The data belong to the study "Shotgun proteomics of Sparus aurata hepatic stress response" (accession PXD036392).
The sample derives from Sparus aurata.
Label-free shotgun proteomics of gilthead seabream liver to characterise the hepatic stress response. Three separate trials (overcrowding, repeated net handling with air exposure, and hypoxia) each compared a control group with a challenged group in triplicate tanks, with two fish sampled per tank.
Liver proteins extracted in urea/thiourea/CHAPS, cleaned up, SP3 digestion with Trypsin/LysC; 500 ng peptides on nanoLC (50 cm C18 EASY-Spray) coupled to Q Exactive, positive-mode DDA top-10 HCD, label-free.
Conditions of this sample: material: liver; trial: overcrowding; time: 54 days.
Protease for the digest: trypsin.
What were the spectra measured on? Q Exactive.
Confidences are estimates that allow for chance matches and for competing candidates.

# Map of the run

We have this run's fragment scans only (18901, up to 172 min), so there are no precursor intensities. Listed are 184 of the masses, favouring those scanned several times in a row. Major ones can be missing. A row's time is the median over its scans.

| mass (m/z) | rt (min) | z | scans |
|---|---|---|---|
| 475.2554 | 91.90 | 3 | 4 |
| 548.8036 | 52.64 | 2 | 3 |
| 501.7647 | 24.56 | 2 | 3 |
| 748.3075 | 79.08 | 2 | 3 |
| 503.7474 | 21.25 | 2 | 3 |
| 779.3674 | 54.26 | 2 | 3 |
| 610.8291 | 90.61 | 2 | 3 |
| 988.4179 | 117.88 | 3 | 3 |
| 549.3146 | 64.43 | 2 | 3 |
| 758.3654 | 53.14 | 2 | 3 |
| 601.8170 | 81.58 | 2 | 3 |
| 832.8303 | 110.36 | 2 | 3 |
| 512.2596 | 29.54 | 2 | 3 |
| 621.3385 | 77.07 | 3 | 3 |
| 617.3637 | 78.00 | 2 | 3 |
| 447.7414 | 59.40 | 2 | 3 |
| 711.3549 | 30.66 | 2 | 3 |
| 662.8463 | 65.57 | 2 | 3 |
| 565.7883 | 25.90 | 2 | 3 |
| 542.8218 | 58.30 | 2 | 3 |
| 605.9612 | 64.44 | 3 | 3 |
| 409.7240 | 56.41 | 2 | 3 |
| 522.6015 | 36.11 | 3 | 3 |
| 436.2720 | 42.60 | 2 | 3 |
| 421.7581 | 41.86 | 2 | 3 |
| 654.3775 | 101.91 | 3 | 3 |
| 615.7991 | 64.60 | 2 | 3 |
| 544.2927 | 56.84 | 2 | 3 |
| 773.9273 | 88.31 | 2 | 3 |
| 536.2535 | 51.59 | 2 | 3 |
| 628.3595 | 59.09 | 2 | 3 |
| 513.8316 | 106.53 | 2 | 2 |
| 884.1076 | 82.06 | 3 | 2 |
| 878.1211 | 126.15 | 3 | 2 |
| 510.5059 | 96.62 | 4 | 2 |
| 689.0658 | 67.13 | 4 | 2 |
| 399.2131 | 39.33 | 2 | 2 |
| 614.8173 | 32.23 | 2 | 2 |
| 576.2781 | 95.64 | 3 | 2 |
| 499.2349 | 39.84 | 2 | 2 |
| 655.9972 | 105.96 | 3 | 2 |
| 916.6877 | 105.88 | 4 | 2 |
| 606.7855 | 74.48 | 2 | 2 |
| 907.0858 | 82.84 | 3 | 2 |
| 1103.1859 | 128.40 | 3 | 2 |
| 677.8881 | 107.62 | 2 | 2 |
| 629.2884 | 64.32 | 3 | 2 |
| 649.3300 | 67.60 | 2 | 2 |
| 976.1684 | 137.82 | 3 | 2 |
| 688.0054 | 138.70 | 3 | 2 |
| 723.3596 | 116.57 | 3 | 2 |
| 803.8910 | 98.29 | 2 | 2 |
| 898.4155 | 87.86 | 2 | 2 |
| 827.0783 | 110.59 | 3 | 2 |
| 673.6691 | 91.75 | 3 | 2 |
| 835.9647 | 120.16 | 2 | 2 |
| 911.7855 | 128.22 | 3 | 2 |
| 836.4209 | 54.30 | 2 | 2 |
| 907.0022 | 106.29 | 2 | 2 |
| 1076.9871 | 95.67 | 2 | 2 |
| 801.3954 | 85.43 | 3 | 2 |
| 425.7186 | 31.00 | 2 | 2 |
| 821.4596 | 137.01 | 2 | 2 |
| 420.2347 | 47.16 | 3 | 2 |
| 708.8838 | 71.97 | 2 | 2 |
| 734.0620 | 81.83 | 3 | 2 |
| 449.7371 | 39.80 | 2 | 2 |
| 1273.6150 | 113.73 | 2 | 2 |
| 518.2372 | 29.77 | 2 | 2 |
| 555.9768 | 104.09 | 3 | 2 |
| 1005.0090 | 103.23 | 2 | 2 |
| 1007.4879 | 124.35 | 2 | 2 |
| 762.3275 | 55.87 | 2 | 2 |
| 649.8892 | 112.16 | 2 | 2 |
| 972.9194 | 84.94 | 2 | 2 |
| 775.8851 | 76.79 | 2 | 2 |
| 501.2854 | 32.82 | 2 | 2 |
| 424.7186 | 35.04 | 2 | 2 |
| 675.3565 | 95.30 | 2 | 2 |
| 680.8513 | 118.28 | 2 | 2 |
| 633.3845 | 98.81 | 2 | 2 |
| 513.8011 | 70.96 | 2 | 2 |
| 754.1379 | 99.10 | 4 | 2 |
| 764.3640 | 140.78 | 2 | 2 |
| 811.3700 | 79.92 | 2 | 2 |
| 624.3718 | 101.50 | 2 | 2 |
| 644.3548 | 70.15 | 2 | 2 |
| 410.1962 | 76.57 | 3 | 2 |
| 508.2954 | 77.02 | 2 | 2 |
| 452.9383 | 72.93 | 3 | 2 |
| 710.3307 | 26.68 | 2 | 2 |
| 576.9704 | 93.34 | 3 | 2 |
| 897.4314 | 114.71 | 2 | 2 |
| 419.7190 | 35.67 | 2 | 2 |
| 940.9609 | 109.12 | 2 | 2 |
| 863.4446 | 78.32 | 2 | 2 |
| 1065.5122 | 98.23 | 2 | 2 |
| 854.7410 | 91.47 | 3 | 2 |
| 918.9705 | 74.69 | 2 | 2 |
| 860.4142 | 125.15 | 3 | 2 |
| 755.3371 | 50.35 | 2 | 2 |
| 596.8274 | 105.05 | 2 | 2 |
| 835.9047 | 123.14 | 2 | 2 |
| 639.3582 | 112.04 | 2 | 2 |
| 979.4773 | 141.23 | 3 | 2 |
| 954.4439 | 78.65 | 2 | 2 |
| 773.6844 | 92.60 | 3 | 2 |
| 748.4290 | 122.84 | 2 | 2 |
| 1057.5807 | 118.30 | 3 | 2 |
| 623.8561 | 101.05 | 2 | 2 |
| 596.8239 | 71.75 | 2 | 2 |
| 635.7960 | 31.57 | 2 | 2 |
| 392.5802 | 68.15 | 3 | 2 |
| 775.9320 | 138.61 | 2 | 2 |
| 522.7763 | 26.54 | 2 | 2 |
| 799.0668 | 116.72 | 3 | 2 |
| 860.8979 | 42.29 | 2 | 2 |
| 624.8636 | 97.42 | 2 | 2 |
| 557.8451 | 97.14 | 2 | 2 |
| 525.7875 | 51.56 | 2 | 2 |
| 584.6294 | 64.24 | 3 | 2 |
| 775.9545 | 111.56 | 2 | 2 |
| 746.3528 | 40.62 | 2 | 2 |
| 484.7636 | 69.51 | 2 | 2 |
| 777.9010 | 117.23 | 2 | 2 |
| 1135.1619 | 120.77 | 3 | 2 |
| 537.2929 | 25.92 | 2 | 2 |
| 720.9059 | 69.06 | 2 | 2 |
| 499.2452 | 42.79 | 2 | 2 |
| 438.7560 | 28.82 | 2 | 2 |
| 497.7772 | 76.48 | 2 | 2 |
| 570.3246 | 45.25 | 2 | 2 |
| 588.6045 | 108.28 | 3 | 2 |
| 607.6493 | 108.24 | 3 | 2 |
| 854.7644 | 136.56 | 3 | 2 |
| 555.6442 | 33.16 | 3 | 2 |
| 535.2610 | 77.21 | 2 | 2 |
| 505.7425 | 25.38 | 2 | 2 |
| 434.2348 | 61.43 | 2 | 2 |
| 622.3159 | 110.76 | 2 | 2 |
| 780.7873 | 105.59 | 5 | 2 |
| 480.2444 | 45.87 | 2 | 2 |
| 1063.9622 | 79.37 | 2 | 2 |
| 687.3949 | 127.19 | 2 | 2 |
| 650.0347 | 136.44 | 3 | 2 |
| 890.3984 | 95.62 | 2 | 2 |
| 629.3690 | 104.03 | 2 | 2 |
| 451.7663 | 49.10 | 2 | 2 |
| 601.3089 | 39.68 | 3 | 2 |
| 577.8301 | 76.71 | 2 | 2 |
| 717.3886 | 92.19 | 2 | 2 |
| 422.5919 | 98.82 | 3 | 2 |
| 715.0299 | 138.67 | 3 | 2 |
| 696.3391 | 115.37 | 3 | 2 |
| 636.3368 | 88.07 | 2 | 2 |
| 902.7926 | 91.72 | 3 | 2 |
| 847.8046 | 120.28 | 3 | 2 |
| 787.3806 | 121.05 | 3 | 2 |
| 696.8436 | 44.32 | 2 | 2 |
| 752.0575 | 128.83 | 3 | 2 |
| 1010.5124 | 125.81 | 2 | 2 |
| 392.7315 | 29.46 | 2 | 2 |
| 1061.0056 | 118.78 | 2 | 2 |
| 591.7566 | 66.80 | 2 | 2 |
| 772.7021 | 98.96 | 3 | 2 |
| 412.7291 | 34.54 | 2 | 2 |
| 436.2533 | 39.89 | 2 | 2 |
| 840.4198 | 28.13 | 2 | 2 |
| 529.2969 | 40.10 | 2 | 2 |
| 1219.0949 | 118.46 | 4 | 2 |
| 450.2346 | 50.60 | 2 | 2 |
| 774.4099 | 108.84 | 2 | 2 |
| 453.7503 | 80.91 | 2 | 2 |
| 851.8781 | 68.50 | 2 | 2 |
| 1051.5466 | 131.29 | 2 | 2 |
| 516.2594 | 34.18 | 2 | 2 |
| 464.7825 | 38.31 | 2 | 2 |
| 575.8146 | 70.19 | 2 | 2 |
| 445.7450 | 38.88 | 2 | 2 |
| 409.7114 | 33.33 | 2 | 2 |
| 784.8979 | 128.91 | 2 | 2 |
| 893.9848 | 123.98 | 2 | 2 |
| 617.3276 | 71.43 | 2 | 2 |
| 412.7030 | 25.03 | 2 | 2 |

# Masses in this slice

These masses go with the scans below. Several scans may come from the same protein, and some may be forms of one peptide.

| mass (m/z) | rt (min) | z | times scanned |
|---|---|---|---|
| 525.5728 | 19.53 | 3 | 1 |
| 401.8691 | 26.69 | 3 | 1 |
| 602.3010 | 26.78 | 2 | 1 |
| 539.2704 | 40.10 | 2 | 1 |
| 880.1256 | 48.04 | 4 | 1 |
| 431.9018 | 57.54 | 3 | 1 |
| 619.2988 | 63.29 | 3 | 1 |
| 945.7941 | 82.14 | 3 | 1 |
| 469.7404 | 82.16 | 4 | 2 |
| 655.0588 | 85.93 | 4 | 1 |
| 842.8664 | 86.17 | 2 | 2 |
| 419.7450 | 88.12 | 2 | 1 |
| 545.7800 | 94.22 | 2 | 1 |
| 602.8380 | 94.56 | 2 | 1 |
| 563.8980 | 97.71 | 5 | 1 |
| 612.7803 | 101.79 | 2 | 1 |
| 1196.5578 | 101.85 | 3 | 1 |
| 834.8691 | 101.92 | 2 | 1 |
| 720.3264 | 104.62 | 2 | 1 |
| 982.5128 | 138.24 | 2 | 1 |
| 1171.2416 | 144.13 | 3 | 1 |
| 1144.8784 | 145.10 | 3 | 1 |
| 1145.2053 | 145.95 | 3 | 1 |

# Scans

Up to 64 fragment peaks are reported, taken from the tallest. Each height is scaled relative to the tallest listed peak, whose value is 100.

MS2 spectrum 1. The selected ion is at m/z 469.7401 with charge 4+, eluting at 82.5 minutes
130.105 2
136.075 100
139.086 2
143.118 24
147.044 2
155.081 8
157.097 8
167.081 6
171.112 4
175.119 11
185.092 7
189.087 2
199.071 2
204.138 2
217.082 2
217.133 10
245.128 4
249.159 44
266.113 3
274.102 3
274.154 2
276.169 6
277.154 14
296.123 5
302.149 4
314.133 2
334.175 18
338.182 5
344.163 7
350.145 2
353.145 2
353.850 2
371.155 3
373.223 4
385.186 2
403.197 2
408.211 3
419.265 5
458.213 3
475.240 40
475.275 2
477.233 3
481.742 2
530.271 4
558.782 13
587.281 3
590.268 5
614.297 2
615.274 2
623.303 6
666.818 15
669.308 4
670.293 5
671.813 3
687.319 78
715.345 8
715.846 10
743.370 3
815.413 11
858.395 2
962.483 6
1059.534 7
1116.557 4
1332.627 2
Fragment matches:
175.119	y1
338.182	y2
475.240	y3
590.268	y4
687.319	y5
344.163	y5^2
815.413	y6
408.211	y6^2
962.483	y7
481.742	y7^2
1059.534	y8
530.271	y8^2
353.850	y8^3
1116.557	y9
558.782	y9^2
623.303	y10^2
1332.627	y11
666.818	y11^2
715.345	y12^2
477.233	y12^3
277.154	b2
334.175	b3
458.213	y3-NH3
669.308	y5-H2O
670.293	y5-NH3
614.297	y10-H2O^2
249.159	a2
143.118	internal LG-CO
155.081	internal GP
157.097	internal PS-CO
167.081	internal PS-H2O
171.112	internal LG
185.092	internal PS
189.087	internal SE-CO
199.071	internal SE-H2O
217.082	internal SE
217.133	internal PF-CO
245.128	internal PF
274.102	internal SEG
276.169	internal FK
296.123	internal PSE-H2O
302.149	internal GPF
314.133	internal PSE
350.145	internal PDH
371.155	internal PSEG
373.223	internal PFK
615.274	internal PSEGPF
136.075	imm. Y
715.846	y12^2 isotope
First choice: YLGLPSEGPFKPDHYR
Probability: 0.99
From: adenosylhomocysteinase (AHCY, A0A671UQ44)

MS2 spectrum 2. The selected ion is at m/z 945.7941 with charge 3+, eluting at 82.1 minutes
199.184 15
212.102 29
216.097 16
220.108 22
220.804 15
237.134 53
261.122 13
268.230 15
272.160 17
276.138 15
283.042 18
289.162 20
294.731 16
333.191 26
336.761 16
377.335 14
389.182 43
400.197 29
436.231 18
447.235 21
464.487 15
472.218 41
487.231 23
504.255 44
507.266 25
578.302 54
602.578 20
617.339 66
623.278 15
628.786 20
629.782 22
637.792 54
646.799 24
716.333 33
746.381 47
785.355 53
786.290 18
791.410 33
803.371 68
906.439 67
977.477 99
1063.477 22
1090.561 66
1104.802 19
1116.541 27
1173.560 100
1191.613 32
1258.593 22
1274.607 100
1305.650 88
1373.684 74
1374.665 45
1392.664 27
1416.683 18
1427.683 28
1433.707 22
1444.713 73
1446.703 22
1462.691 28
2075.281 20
Fragment matches:
333.191	y2
447.235	y3
504.255	y4
617.339	y5
746.381	y6
1116.541	y9
1173.560	y10
1274.607	y11
1373.684	y12
1444.713	y13
237.134	b2
400.197	b3
487.231	b4
716.333	b6
803.371	b7
1063.477	b9
646.799	b11^2
1462.691	b13
1427.683	y13-NH3
785.355	b7-H2O
637.792	b11-H2O^2
216.097	internal QS
261.122	internal PY
272.160	internal TVA
389.182	internal PYQ
First choice: VHYSTQSPYQTVAVTGNQQELGNWK
Probability: 0.99
From: Starch-binding domain-containing protein 1 (stbd1, A0A671W389)

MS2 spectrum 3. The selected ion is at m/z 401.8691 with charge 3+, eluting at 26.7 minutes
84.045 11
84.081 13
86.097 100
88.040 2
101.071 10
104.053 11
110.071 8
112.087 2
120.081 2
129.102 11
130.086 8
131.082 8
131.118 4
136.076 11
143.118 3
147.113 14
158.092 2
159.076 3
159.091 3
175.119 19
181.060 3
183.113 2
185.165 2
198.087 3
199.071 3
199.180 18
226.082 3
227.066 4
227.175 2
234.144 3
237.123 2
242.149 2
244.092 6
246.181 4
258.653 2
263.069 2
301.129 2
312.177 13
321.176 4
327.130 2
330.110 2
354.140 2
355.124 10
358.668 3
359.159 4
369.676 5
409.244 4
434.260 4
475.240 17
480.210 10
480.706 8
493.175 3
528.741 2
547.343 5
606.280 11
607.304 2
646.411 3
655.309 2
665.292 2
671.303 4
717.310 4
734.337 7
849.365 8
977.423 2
Fragment matches:
175.119	y1
312.177	y2
475.240	y3
606.280	y4
734.337	y5
849.365	y6
977.423	y7
227.175	b2
158.092	y1-NH3
717.310	y5-NH3
359.159	y5-NH3^2
480.210	y7-H2O^2
480.706	y7-NH3^2
199.180	a2
242.149	internal IQ
244.092	internal QD
301.129	internal YH
84.045	imm. Q-NH3
86.097	imm. L/I
88.040	imm. D
101.071	imm. Q
104.053	imm. M
110.071	imm. H
112.087	imm. R-NH3
136.076	imm. Y
First choice: IIQDQMYHR
Probability: 0.99
From: Glycogen debranching enzyme (AGL, A0A671UB96)

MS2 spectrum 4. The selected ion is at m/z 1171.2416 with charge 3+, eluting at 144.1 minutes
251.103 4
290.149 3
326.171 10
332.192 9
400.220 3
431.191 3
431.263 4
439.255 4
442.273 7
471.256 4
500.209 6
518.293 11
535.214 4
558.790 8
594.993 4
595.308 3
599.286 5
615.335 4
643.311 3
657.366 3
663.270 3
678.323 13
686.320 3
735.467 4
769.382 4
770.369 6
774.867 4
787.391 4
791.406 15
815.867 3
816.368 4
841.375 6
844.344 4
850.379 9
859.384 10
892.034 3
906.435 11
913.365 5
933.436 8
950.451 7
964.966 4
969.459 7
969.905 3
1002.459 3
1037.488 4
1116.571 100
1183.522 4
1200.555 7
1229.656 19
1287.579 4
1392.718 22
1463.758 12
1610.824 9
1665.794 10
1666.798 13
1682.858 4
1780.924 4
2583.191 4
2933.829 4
Fragment matches:
332.192	y3
431.263	y4
518.293	y5
678.323	y6
791.406	y7
906.435	y8
1116.571	y10
558.790	y10^2
1229.656	y11
615.335	y11^2
1392.718	y12
1463.758	y13
1610.824	y14
471.256	b5
787.391	b9
950.451	b10
1037.488	b11
1200.555	b12
1287.579	b13
769.382	b9-H2O
770.369	b9-NH3
933.436	b10-NH3
1183.522	b12-NH3
251.103	internal YS
290.149	internal AFA
326.171	internal PLD
400.220	internal QSLA
431.191	internal SSQQ
439.255	internal LPLD
599.286	internal PLDLC(cam)
686.320	internal PLDLC(cam)S
First choice: VVGNTTSGAYSYSSQQSLAFAYLPLDLC(cam)SVGQK
Probability: 0.99
From: Dimethylglycine dehydrogenase, mitochondrial (DMGDH, A0A671VKX2)

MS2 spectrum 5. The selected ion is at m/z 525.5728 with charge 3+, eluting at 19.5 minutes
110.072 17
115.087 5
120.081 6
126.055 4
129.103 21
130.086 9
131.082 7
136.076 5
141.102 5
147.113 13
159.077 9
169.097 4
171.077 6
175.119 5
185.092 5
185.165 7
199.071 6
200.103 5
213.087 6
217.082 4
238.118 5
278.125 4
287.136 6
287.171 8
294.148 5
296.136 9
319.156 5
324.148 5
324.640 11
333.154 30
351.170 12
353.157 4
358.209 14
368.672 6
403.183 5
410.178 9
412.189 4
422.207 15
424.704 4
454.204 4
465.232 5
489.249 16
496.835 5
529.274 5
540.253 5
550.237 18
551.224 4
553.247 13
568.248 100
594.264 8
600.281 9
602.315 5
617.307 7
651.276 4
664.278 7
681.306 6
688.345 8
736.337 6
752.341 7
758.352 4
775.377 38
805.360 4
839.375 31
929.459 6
Fragment matches:
147.113	y1
294.148	y2
351.170	y3
422.207	y4
553.247	y5
681.306	y6
752.341	y7
839.375	y8
159.077	b2
296.136	b3
353.157	b4
454.204	b5
568.248	b6
333.154	b7^2
736.337	b8
368.672	b8^2
412.189	b9^2
129.103	y1-H2O
130.086	y1-NH3
287.171	y3-CH4SO
358.209	y4-CH4SO
489.249	y5-CH4SO
617.307	y6-CH4SO
664.278	y6-NH3
688.345	y7-CH4SO
775.377	y8-CH4SO
278.125	b3-H2O
550.237	b6-H2O
551.224	b6-NH3
324.148	b7-H2O^2
324.640	b7-NH3^2
805.360	b9-H2O
403.183	b9-H2O^2
131.082	a2
540.253	a6
141.102	internal PA-CO
169.097	internal PA
200.103	internal AQ
287.136	internal SAQ
410.178	internal HGTN
110.072	imm. H
First choice: SAHGTNPASAQMAGM(ox)K
Probability: 0.99
From: Glycine cleavage system P protein (GLDC, A0A671UM37)

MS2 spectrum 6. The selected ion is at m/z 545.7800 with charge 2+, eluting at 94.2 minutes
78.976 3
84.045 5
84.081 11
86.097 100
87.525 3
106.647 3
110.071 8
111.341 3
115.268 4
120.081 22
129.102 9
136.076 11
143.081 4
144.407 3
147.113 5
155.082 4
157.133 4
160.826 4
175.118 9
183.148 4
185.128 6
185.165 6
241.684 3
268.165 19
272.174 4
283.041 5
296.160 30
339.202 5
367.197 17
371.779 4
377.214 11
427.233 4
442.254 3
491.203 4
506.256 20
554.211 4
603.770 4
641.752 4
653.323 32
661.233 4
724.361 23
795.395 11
Fragment matches:
175.118	y1
377.214	y3
506.256	y4
653.323	y5
724.361	y6
795.395	y7
296.160	b3
367.197	b4
84.045	a1
155.082	a2
268.165	a3
339.202	a4
143.081	internal AA
157.133	internal AI-CO
185.128	internal AI
86.097	imm. L/I
120.081	imm. F
First choice: (pyro)-QAIAAFETTR
Probability: 0.99
From: Sorbitol dehydrogenase (SORD, A0A671VAM2)

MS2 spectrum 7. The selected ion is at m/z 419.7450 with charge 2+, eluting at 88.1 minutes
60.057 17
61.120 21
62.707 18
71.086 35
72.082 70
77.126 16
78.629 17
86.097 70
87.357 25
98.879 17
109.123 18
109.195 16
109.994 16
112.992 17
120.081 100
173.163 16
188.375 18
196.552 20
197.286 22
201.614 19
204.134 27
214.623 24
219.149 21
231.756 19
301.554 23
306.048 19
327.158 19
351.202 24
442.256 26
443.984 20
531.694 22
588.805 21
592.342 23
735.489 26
Fragment matches: nothing assigned
First choice: no confident match

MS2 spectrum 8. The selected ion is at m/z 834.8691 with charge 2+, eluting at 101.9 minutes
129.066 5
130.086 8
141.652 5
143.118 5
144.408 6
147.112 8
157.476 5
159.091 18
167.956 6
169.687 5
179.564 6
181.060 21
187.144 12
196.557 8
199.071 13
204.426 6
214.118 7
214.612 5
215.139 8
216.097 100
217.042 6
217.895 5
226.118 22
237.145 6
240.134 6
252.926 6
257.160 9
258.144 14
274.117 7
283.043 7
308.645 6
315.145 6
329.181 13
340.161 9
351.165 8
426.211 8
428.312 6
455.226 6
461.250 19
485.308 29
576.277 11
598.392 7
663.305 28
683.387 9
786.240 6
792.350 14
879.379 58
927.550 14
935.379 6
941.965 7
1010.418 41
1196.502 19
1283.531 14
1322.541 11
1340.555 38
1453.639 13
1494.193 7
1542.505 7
Fragment matches:
147.112	y1
461.250	y3
576.277	y4
663.305	y5
792.350	y6
879.379	y7
1010.418	y8
1196.502	y9
1283.531	y10
1340.555	y11
1453.639	y12
216.097	b2
329.181	b3
130.086	y1-NH3
257.160	y2-H2O
258.144	y2-NH3
1322.541	y11-H2O
199.071	b2-NH3
455.226	b5-H2O
274.117	internal SW
315.145	internal WQ
159.091	imm. W
First choice: SQLGSWMSESDWQK
Probability: 0.99
From: phosphoenolpyruvate carboxykinase (GTP) (LOC115570473, A0A671VLK4)

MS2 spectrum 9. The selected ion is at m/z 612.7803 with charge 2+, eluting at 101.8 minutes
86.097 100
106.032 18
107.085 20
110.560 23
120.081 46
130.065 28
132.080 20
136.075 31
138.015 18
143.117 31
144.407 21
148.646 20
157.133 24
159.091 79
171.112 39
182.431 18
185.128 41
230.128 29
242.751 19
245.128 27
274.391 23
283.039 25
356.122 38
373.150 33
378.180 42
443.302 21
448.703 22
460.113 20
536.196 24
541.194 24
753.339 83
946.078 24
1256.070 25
Fragment matches:
378.180	y3
753.339	y6
373.150	b3
230.128	a2
536.196	internal PFMC(cam)
120.081	imm. F
159.091	imm. W
First choice: WADVPFMC(cam)AK
Probability: 0.90
From: Dimethylglycine dehydrogenase, mitochondrial (DMGDH, A0A671VKX2)

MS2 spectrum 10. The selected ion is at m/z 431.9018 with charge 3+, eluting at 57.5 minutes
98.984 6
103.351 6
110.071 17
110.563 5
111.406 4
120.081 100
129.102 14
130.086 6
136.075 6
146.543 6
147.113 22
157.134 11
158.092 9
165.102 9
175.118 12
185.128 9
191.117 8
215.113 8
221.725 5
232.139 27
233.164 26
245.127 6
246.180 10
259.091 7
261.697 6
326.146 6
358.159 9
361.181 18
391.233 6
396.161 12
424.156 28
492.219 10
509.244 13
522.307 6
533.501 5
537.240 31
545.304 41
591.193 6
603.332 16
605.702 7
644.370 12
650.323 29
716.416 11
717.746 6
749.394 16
Fragment matches:
175.118	y1
232.139	y2
361.181	y3
545.304	y5
644.370	y6
424.156	b4
537.240	b5
650.323	b6
749.394	b7
158.092	y1-NH3
215.113	y2-NH3
396.161	a4
509.244	a5
110.071	imm. H
First choice: N(deam)GNHIIVLAEGR
Probability: 0.85
Other contenders: NGN(deam)HIIVLAEGR - 0.15
From: adenosylhomocysteinase (AHCY, A0A671UQ44)

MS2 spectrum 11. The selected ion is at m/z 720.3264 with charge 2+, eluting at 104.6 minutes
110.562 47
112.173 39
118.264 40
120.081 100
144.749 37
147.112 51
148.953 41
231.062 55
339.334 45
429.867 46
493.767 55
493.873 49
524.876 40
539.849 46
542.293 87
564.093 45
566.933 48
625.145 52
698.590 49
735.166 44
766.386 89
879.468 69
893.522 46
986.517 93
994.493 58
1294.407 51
Fragment matches:
147.112	y1
766.386	y6
879.468	y7
994.493	y8
231.062	b2
120.081	imm. F
First choice: DDNTDINWTAFK
Probability: 0.90
From: Coactosin-like protein (COTL1, A0A671UQZ4)

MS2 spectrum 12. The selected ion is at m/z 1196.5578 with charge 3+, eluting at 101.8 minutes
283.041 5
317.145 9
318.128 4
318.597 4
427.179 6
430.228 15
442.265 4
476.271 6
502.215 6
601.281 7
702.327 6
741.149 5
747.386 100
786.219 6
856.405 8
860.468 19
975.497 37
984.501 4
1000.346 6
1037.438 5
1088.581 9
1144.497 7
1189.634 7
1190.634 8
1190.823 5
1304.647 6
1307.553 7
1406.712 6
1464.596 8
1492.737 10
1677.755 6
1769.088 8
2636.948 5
Fragment matches:
476.271	y4
747.386	y7
860.468	y8
975.497	y9
1088.581	y10
1189.634	y11
1304.647	y12
1492.737	y14
317.145	b3
430.228	b4
856.405	b8
1144.497	b10
1307.553	b11
1677.755	b15
1464.596	b13-NH3
318.128	internal TDT
427.179	internal PAEE
502.215	internal PSSTE
601.281	internal PSSTEV
1190.634	y11 isotope
First choice: TSQLPAEEC(cam)QYSSPVTDTTSTDTIDIPSSTEVK
Probability: 0.90
From: Starch-binding domain-containing protein 1 (stbd1, A0A671W389)

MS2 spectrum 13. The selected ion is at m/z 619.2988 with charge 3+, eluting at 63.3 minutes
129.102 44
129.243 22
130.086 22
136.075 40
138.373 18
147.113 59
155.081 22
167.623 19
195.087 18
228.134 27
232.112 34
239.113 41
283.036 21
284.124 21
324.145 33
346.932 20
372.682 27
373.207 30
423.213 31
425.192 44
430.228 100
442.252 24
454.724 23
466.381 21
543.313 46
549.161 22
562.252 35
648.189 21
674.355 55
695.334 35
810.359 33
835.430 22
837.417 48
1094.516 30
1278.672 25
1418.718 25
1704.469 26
Fragment matches:
147.113	y1
373.207	y3
430.228	y4
543.313	y5
674.355	y6
837.417	y7
1094.516	y9
239.113	b2
425.192	b3
562.252	b4
129.102	y1-H2O
130.086	y1-NH3
372.682	b6-H2O^2
155.081	internal GP
284.124	internal GPE
324.145	internal HW
423.213	internal WHV
136.075	imm. Y
First choice: THWHVTEQYMIGPEK
Probability: 0.99
From: Dimethylglycine dehydrogenase, mitochondrial (DMGDH, A0A671VKX2)

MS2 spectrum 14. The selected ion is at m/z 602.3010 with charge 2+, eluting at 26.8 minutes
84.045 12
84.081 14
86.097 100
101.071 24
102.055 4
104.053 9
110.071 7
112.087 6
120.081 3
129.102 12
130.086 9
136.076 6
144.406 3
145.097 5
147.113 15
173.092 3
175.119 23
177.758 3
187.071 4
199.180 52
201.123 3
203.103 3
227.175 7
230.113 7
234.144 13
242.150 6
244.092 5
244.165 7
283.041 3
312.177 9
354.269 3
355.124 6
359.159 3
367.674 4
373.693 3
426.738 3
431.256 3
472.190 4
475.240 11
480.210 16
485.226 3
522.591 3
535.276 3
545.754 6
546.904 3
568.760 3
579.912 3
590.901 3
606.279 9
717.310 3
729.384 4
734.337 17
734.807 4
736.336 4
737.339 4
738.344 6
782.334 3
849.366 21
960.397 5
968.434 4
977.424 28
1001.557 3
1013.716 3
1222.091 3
The same neutral mass as scan 3, at another charge and at about the same time. Recurring here: that scan's b2, y1, y2, y3, y4, y5, y6 and y7.
Fragment matches:
175.119	y1
312.177	y2
475.240	y3
606.279	y4
734.337	y5
367.674	y5^2
849.366	y6
977.424	y7
545.754	y8^2
227.175	b2
717.310	y5-NH3
359.159	y5-NH3^2
960.397	y7-NH3
480.210	y7-H2O^2
199.180	a2
242.150	internal IQ
244.092	internal QD
84.045	imm. Q-NH3
86.097	imm. L/I
101.071	imm. Q
104.053	imm. M
110.071	imm. H
112.087	imm. R-NH3
136.076	imm. Y
First choice: IIQDQMYHR
Probability: 0.99
From: Glycogen debranching enzyme (AGL, A0A671UB96)

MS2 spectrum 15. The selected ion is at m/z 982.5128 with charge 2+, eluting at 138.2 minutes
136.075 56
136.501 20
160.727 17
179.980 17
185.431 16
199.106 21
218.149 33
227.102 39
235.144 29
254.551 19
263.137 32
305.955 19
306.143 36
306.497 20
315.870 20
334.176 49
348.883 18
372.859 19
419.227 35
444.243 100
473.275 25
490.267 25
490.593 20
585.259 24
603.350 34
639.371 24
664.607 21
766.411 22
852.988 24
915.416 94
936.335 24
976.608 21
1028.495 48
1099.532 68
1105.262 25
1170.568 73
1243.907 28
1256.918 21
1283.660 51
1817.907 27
Fragment matches:
218.149	y2
444.243	y4
915.416	y9
1028.495	y10
1099.532	y11
1170.568	y12
1283.660	y13
263.137	b2
334.176	b3
1817.907	b18
235.144	a2
199.106	internal PE-CO
227.102	internal PE
306.143	internal AAY
419.227	internal AAYL
136.075	imm. Y
First choice: YVAAYLLAALGGNENPEAK
Probability: 0.99
From: Large ribosomal subunit protein P2 (LOC115579752, A0A671TSZ7)

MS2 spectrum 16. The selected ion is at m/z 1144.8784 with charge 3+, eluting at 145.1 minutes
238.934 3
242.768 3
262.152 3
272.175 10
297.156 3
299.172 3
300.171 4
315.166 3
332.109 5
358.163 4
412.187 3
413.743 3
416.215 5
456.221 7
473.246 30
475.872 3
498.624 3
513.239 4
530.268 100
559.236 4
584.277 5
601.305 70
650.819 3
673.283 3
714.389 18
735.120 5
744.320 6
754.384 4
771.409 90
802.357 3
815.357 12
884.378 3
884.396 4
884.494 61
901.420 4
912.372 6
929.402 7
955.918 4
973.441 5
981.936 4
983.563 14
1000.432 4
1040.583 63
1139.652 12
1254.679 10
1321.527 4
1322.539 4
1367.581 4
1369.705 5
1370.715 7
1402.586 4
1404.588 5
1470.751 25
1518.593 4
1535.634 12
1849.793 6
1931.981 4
Fragment matches:
262.152	y2
473.246	y4
530.268	y5
601.305	y6
714.389	y7
771.409	y8
884.494	y9
983.563	y10
1040.583	y11
1139.652	y12
1254.679	y13
1369.705	y14
1470.751	y15
300.171	b2
673.283	b5
744.320	b6
815.357	b7
929.402	b8
1321.527	b12
1535.634	b14
1849.793	b17
456.221	y4-NH3
513.239	y5-NH3
584.277	y6-NH3
754.384	y8-NH3
912.372	b8-NH3
1402.586	b13-H2O
1518.593	b14-NH3
272.175	a2
297.156	internal ISN-H2O
299.172	internal GIAG
315.166	internal ISN
332.109	internal TDD
358.163	internal IED
416.215	internal SNIT
1322.539	b12 isotope
1370.715	y14 isotope
First choice: WIEDEAANGGYDVDISNITDDVGVLGIAGPNSR
Probability: 0.99
From: Dimethylglycine dehydrogenase, mitochondrial (DMGDH, A0A671VKX2)

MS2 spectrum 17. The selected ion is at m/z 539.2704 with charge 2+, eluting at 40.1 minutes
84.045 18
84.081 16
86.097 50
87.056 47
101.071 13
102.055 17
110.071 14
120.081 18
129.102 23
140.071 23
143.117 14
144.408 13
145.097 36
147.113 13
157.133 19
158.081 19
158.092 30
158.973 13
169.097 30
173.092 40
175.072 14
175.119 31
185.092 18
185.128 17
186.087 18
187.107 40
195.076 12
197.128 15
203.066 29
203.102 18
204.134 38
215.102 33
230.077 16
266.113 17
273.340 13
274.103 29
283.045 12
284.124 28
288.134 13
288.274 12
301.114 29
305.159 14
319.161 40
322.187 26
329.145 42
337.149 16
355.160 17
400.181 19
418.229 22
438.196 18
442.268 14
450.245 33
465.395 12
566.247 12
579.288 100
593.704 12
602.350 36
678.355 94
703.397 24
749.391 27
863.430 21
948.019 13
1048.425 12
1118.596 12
Fragment matches:
175.119	y1
322.187	y2
450.245	y3
579.288	y4
678.355	y5
749.391	y6
863.430	y7
215.102	b2
329.145	b3
400.181	b4
158.092	y1-NH3
305.159	y2-NH3
187.107	a2
301.114	internal DNA
84.045	imm. E-H2O
87.056	imm. N
101.071	imm. Q
102.055	imm. E
120.081	imm. F
First choice: VDNAVEQFR
Probability: 0.99
From: Glycogen debranching enzyme (AGL, A0A671UB96)

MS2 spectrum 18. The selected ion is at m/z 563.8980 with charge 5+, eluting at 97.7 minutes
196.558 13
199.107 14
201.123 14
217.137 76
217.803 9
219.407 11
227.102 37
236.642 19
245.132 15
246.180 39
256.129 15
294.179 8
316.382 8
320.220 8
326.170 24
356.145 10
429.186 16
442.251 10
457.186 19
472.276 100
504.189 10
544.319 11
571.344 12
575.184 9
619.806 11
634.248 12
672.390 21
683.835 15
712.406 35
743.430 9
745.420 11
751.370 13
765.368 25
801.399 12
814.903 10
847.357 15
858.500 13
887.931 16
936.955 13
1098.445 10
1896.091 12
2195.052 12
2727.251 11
Fragment matches:
246.180	y2
472.276	y4
236.642	y4^2
571.344	y5
672.390	y6
743.430	y7
245.132	b2
936.955	b16^2
217.137	a2
326.170	internal VPE
429.186	internal HQY
457.186	internal GFDH
First choice: MIGFDHPTIPVHHQYVVTATVPEVK
Probability: 0.90
From: Dimethylglycine dehydrogenase, mitochondrial (DMGDH, A0A671VKX2)

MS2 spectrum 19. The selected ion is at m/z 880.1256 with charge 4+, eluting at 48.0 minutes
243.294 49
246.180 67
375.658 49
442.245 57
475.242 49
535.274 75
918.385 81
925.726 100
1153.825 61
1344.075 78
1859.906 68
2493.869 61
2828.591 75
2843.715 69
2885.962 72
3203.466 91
Fragment matches:
246.180	y2
535.274	y5
1344.075	y24^2
First choice: ATADGGGDVSPAAEEC(cam)HSPEEATDLRDEDSSDVK
Probability: 0.60
From: Starch-binding domain-containing protein 1 (stbd1, A0A671W389), if the peptide is right

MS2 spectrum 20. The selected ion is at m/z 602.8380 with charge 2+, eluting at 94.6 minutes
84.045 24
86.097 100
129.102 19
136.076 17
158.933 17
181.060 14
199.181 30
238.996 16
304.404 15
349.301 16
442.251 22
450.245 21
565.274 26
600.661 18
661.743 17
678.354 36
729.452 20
Fragment matches:
450.245	y4
565.274	y5
678.354	y6
199.181	a2
84.045	imm. Q-NH3
86.097	imm. L/I
First choice: LIQTALDAFGR
Probability: 0.90
From: Peroxisomal multifunctional enzyme type 2 (HSD17B4, A0A671UV56)

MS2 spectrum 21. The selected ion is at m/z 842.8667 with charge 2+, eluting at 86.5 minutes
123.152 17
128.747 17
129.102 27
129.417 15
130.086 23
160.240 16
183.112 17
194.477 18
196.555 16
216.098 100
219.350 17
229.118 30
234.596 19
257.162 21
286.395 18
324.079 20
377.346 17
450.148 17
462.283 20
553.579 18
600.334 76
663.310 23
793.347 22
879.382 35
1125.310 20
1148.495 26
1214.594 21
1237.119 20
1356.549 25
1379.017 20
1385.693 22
Relative to scan 8, this peptide measures about 16.00 Da heavier. The peaks in common include scan 8's b2, y5 and y7. Shifted by that mass: that scan's y11 to 1356.549.
Fragment matches:
663.310	y5
879.382	y7
1356.549	y11
216.098	b2
129.102	y1-H2O
130.086	y1-NH3
257.162	y2-H2O
1148.495	y9-CH4SO
First choice: SQLGSWM(ox)SESDWQK
Probability: 0.90
From: phosphoenolpyruvate carboxykinase (GTP) (LOC115570473, A0A671VLK4)

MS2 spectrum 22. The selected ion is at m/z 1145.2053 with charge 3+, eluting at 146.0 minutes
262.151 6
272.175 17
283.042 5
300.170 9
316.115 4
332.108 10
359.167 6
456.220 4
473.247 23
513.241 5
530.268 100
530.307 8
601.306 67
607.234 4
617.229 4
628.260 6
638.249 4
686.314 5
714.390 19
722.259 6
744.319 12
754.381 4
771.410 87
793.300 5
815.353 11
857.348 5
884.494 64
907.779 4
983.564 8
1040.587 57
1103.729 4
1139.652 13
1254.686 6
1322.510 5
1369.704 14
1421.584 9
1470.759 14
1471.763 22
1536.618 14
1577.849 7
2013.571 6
Compared with scan 16, the neutral mass is about 0.98 Da heavier. The peaks in common include scan 16's y8, y9, y10, y11, y12, y13, y14 and y15. Shifted by that mass: that scan's b12 to 1322.510, b14 to 1536.618.
Fragment matches:
262.151	y2
473.247	y4
530.268	y5
601.306	y6
714.390	y7
771.410	y8
884.494	y9
983.564	y10
1040.587	y11
1139.652	y12
1254.686	y13
1369.704	y14
1470.759	y15
300.170	b2
744.319	b6
815.353	b7
1322.510	b12
1421.584	b13
1536.618	b14
359.167	y3-NH3
456.220	y4-NH3
513.241	y5-NH3
754.381	y8-NH3
272.175	a2
316.115	internal DEA
332.108	internal TDD
1471.763	y15 isotope
First choice: WIEDEAAN(deam)GGYDVDISNITDDVGVLGIAGPNSR
Probability: 0.90
From: Dimethylglycine dehydrogenase, mitochondrial (DMGDH, A0A671VKX2)

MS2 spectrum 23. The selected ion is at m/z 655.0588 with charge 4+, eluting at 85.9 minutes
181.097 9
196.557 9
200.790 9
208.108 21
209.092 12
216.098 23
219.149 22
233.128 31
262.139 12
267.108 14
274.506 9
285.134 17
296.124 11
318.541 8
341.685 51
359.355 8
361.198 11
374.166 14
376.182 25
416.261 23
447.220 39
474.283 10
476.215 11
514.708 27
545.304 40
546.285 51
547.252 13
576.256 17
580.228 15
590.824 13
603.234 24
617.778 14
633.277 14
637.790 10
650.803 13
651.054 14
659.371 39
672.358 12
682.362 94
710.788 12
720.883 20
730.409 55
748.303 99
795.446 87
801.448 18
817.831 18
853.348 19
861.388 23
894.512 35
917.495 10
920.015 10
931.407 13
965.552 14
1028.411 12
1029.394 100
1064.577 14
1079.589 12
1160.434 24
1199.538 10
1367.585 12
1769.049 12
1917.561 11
Fragment matches:
416.261	y3
545.304	y4
682.362	y5
341.685	y5^2
795.446	y6
894.512	y7
965.552	y8
1079.589	y9
590.824	y10^2
672.358	y11^2
720.883	y12^2
208.108	b2-H2O
209.092	b2-NH3
296.124	b3-NH3
1028.411	b9-H2O
1029.394	b9-NH3
514.708	b9-H2O^2
1160.434	b10-NH3
580.228	b10-H2O^2
817.831	b14-H2O^2
853.348	b15-H2O^2
650.803	p-NH3^4
216.098	internal TN
267.108	internal HE
476.215	internal PYTN
547.252	internal PYTNA
651.054	p-NH3^4 isotope
First choice: QPSMTDRDDMPYTNAVIHEIQR
Probability: 0.99
From: Cytochrome P450 2J6-like (LOC115591998, A0A671VYF1)

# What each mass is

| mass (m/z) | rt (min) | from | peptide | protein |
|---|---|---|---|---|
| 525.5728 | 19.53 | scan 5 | SAHGTNPASAQMAGM(ox)K | GLDC |
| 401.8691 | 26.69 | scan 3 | IIQDQMYHR | AGL |
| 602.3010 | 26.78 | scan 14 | IIQDQMYHR | AGL |
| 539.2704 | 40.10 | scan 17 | VDNAVEQFR | AGL |
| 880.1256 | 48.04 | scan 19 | ATADGGGDVSPAAEEC(cam)HSPEEATDLRDEDSSDVK (uncertain) | stbd1, if the peptide is right |
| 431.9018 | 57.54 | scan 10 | N(deam)GNHIIVLAEGR (site uncertain) | AHCY |
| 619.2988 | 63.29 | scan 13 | THWHVTEQYMIGPEK | DMGDH |
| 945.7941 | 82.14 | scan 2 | VHYSTQSPYQTVAVTGNQQELGNWK | stbd1 |
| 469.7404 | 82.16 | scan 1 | YLGLPSEGPFKPDHYR | AHCY |
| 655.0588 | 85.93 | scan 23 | QPSMTDRDDMPYTNAVIHEIQR | Cytochrome P450 2J6-like (A0A671VYF1) |
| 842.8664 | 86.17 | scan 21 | SQLGSWM(ox)SESDWQK | phosphoenolpyruvate carboxykinase (GTP) (A0A671VLK4) |
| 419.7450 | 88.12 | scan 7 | not assigned | - |
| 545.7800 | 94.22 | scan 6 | (pyro)-QAIAAFETTR | SORD |
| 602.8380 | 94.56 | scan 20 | LIQTALDAFGR | HSD17B4 |
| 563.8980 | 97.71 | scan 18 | MIGFDHPTIPVHHQYVVTATVPEVK | DMGDH |
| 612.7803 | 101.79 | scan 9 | WADVPFMC(cam)AK | DMGDH |
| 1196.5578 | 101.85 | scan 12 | TSQLPAEEC(cam)QYSSPVTDTTSTDTIDIPSSTEVK | stbd1 |
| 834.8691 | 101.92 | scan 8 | SQLGSWMSESDWQK | phosphoenolpyruvate carboxykinase (GTP) (A0A671VLK4) |
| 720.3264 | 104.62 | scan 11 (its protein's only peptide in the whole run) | DDNTDINWTAFK | COTL1 (rests on one peptide) |
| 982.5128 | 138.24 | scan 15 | YVAAYLLAALGGNENPEAK | Large ribosomal subunit protein P2 (A0A671TSZ7) |
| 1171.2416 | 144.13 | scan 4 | VVGNTTSGAYSYSSQQSLAFAYLPLDLC(cam)SVGQK | DMGDH |
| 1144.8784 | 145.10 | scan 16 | WIEDEAANGGYDVDISNITDDVGVLGIAGPNSR | DMGDH |
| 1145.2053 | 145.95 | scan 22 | WIEDEAAN(deam)GGYDVDISNITDDVGVLGIAGPNSR | DMGDH |

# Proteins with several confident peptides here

- Scans 1 and 10: 2 peptides of adenosylhomocysteinase (AHCY, A0A671UQ44). These scans cover residues 333-344 and 417-432 of its 433 residues.
- Scans 2 and 12: 2 peptides of Starch-binding domain-containing protein 1 (stbd1, A0A671W389). These scans cover residues 1060-1092 and 1126-1150 of its 1215 residues. Scan 19 may belong here too.
- Scans 3, 14 and 17: 2 peptides of Glycogen debranching enzyme (AGL, A0A671UB96). These scans cover residues 306-314 and 336-344 of its 1536 residues.
- Scans 4, 9, 13, 16, 18 and 22: 5 peptides of Dimethylglycine dehydrogenase, mitochondrial (DMGDH, A0A671VKX2). These scans cover residues 159-173, 263-287, 440-449, 611-643 and 801-833 of its 870 residues.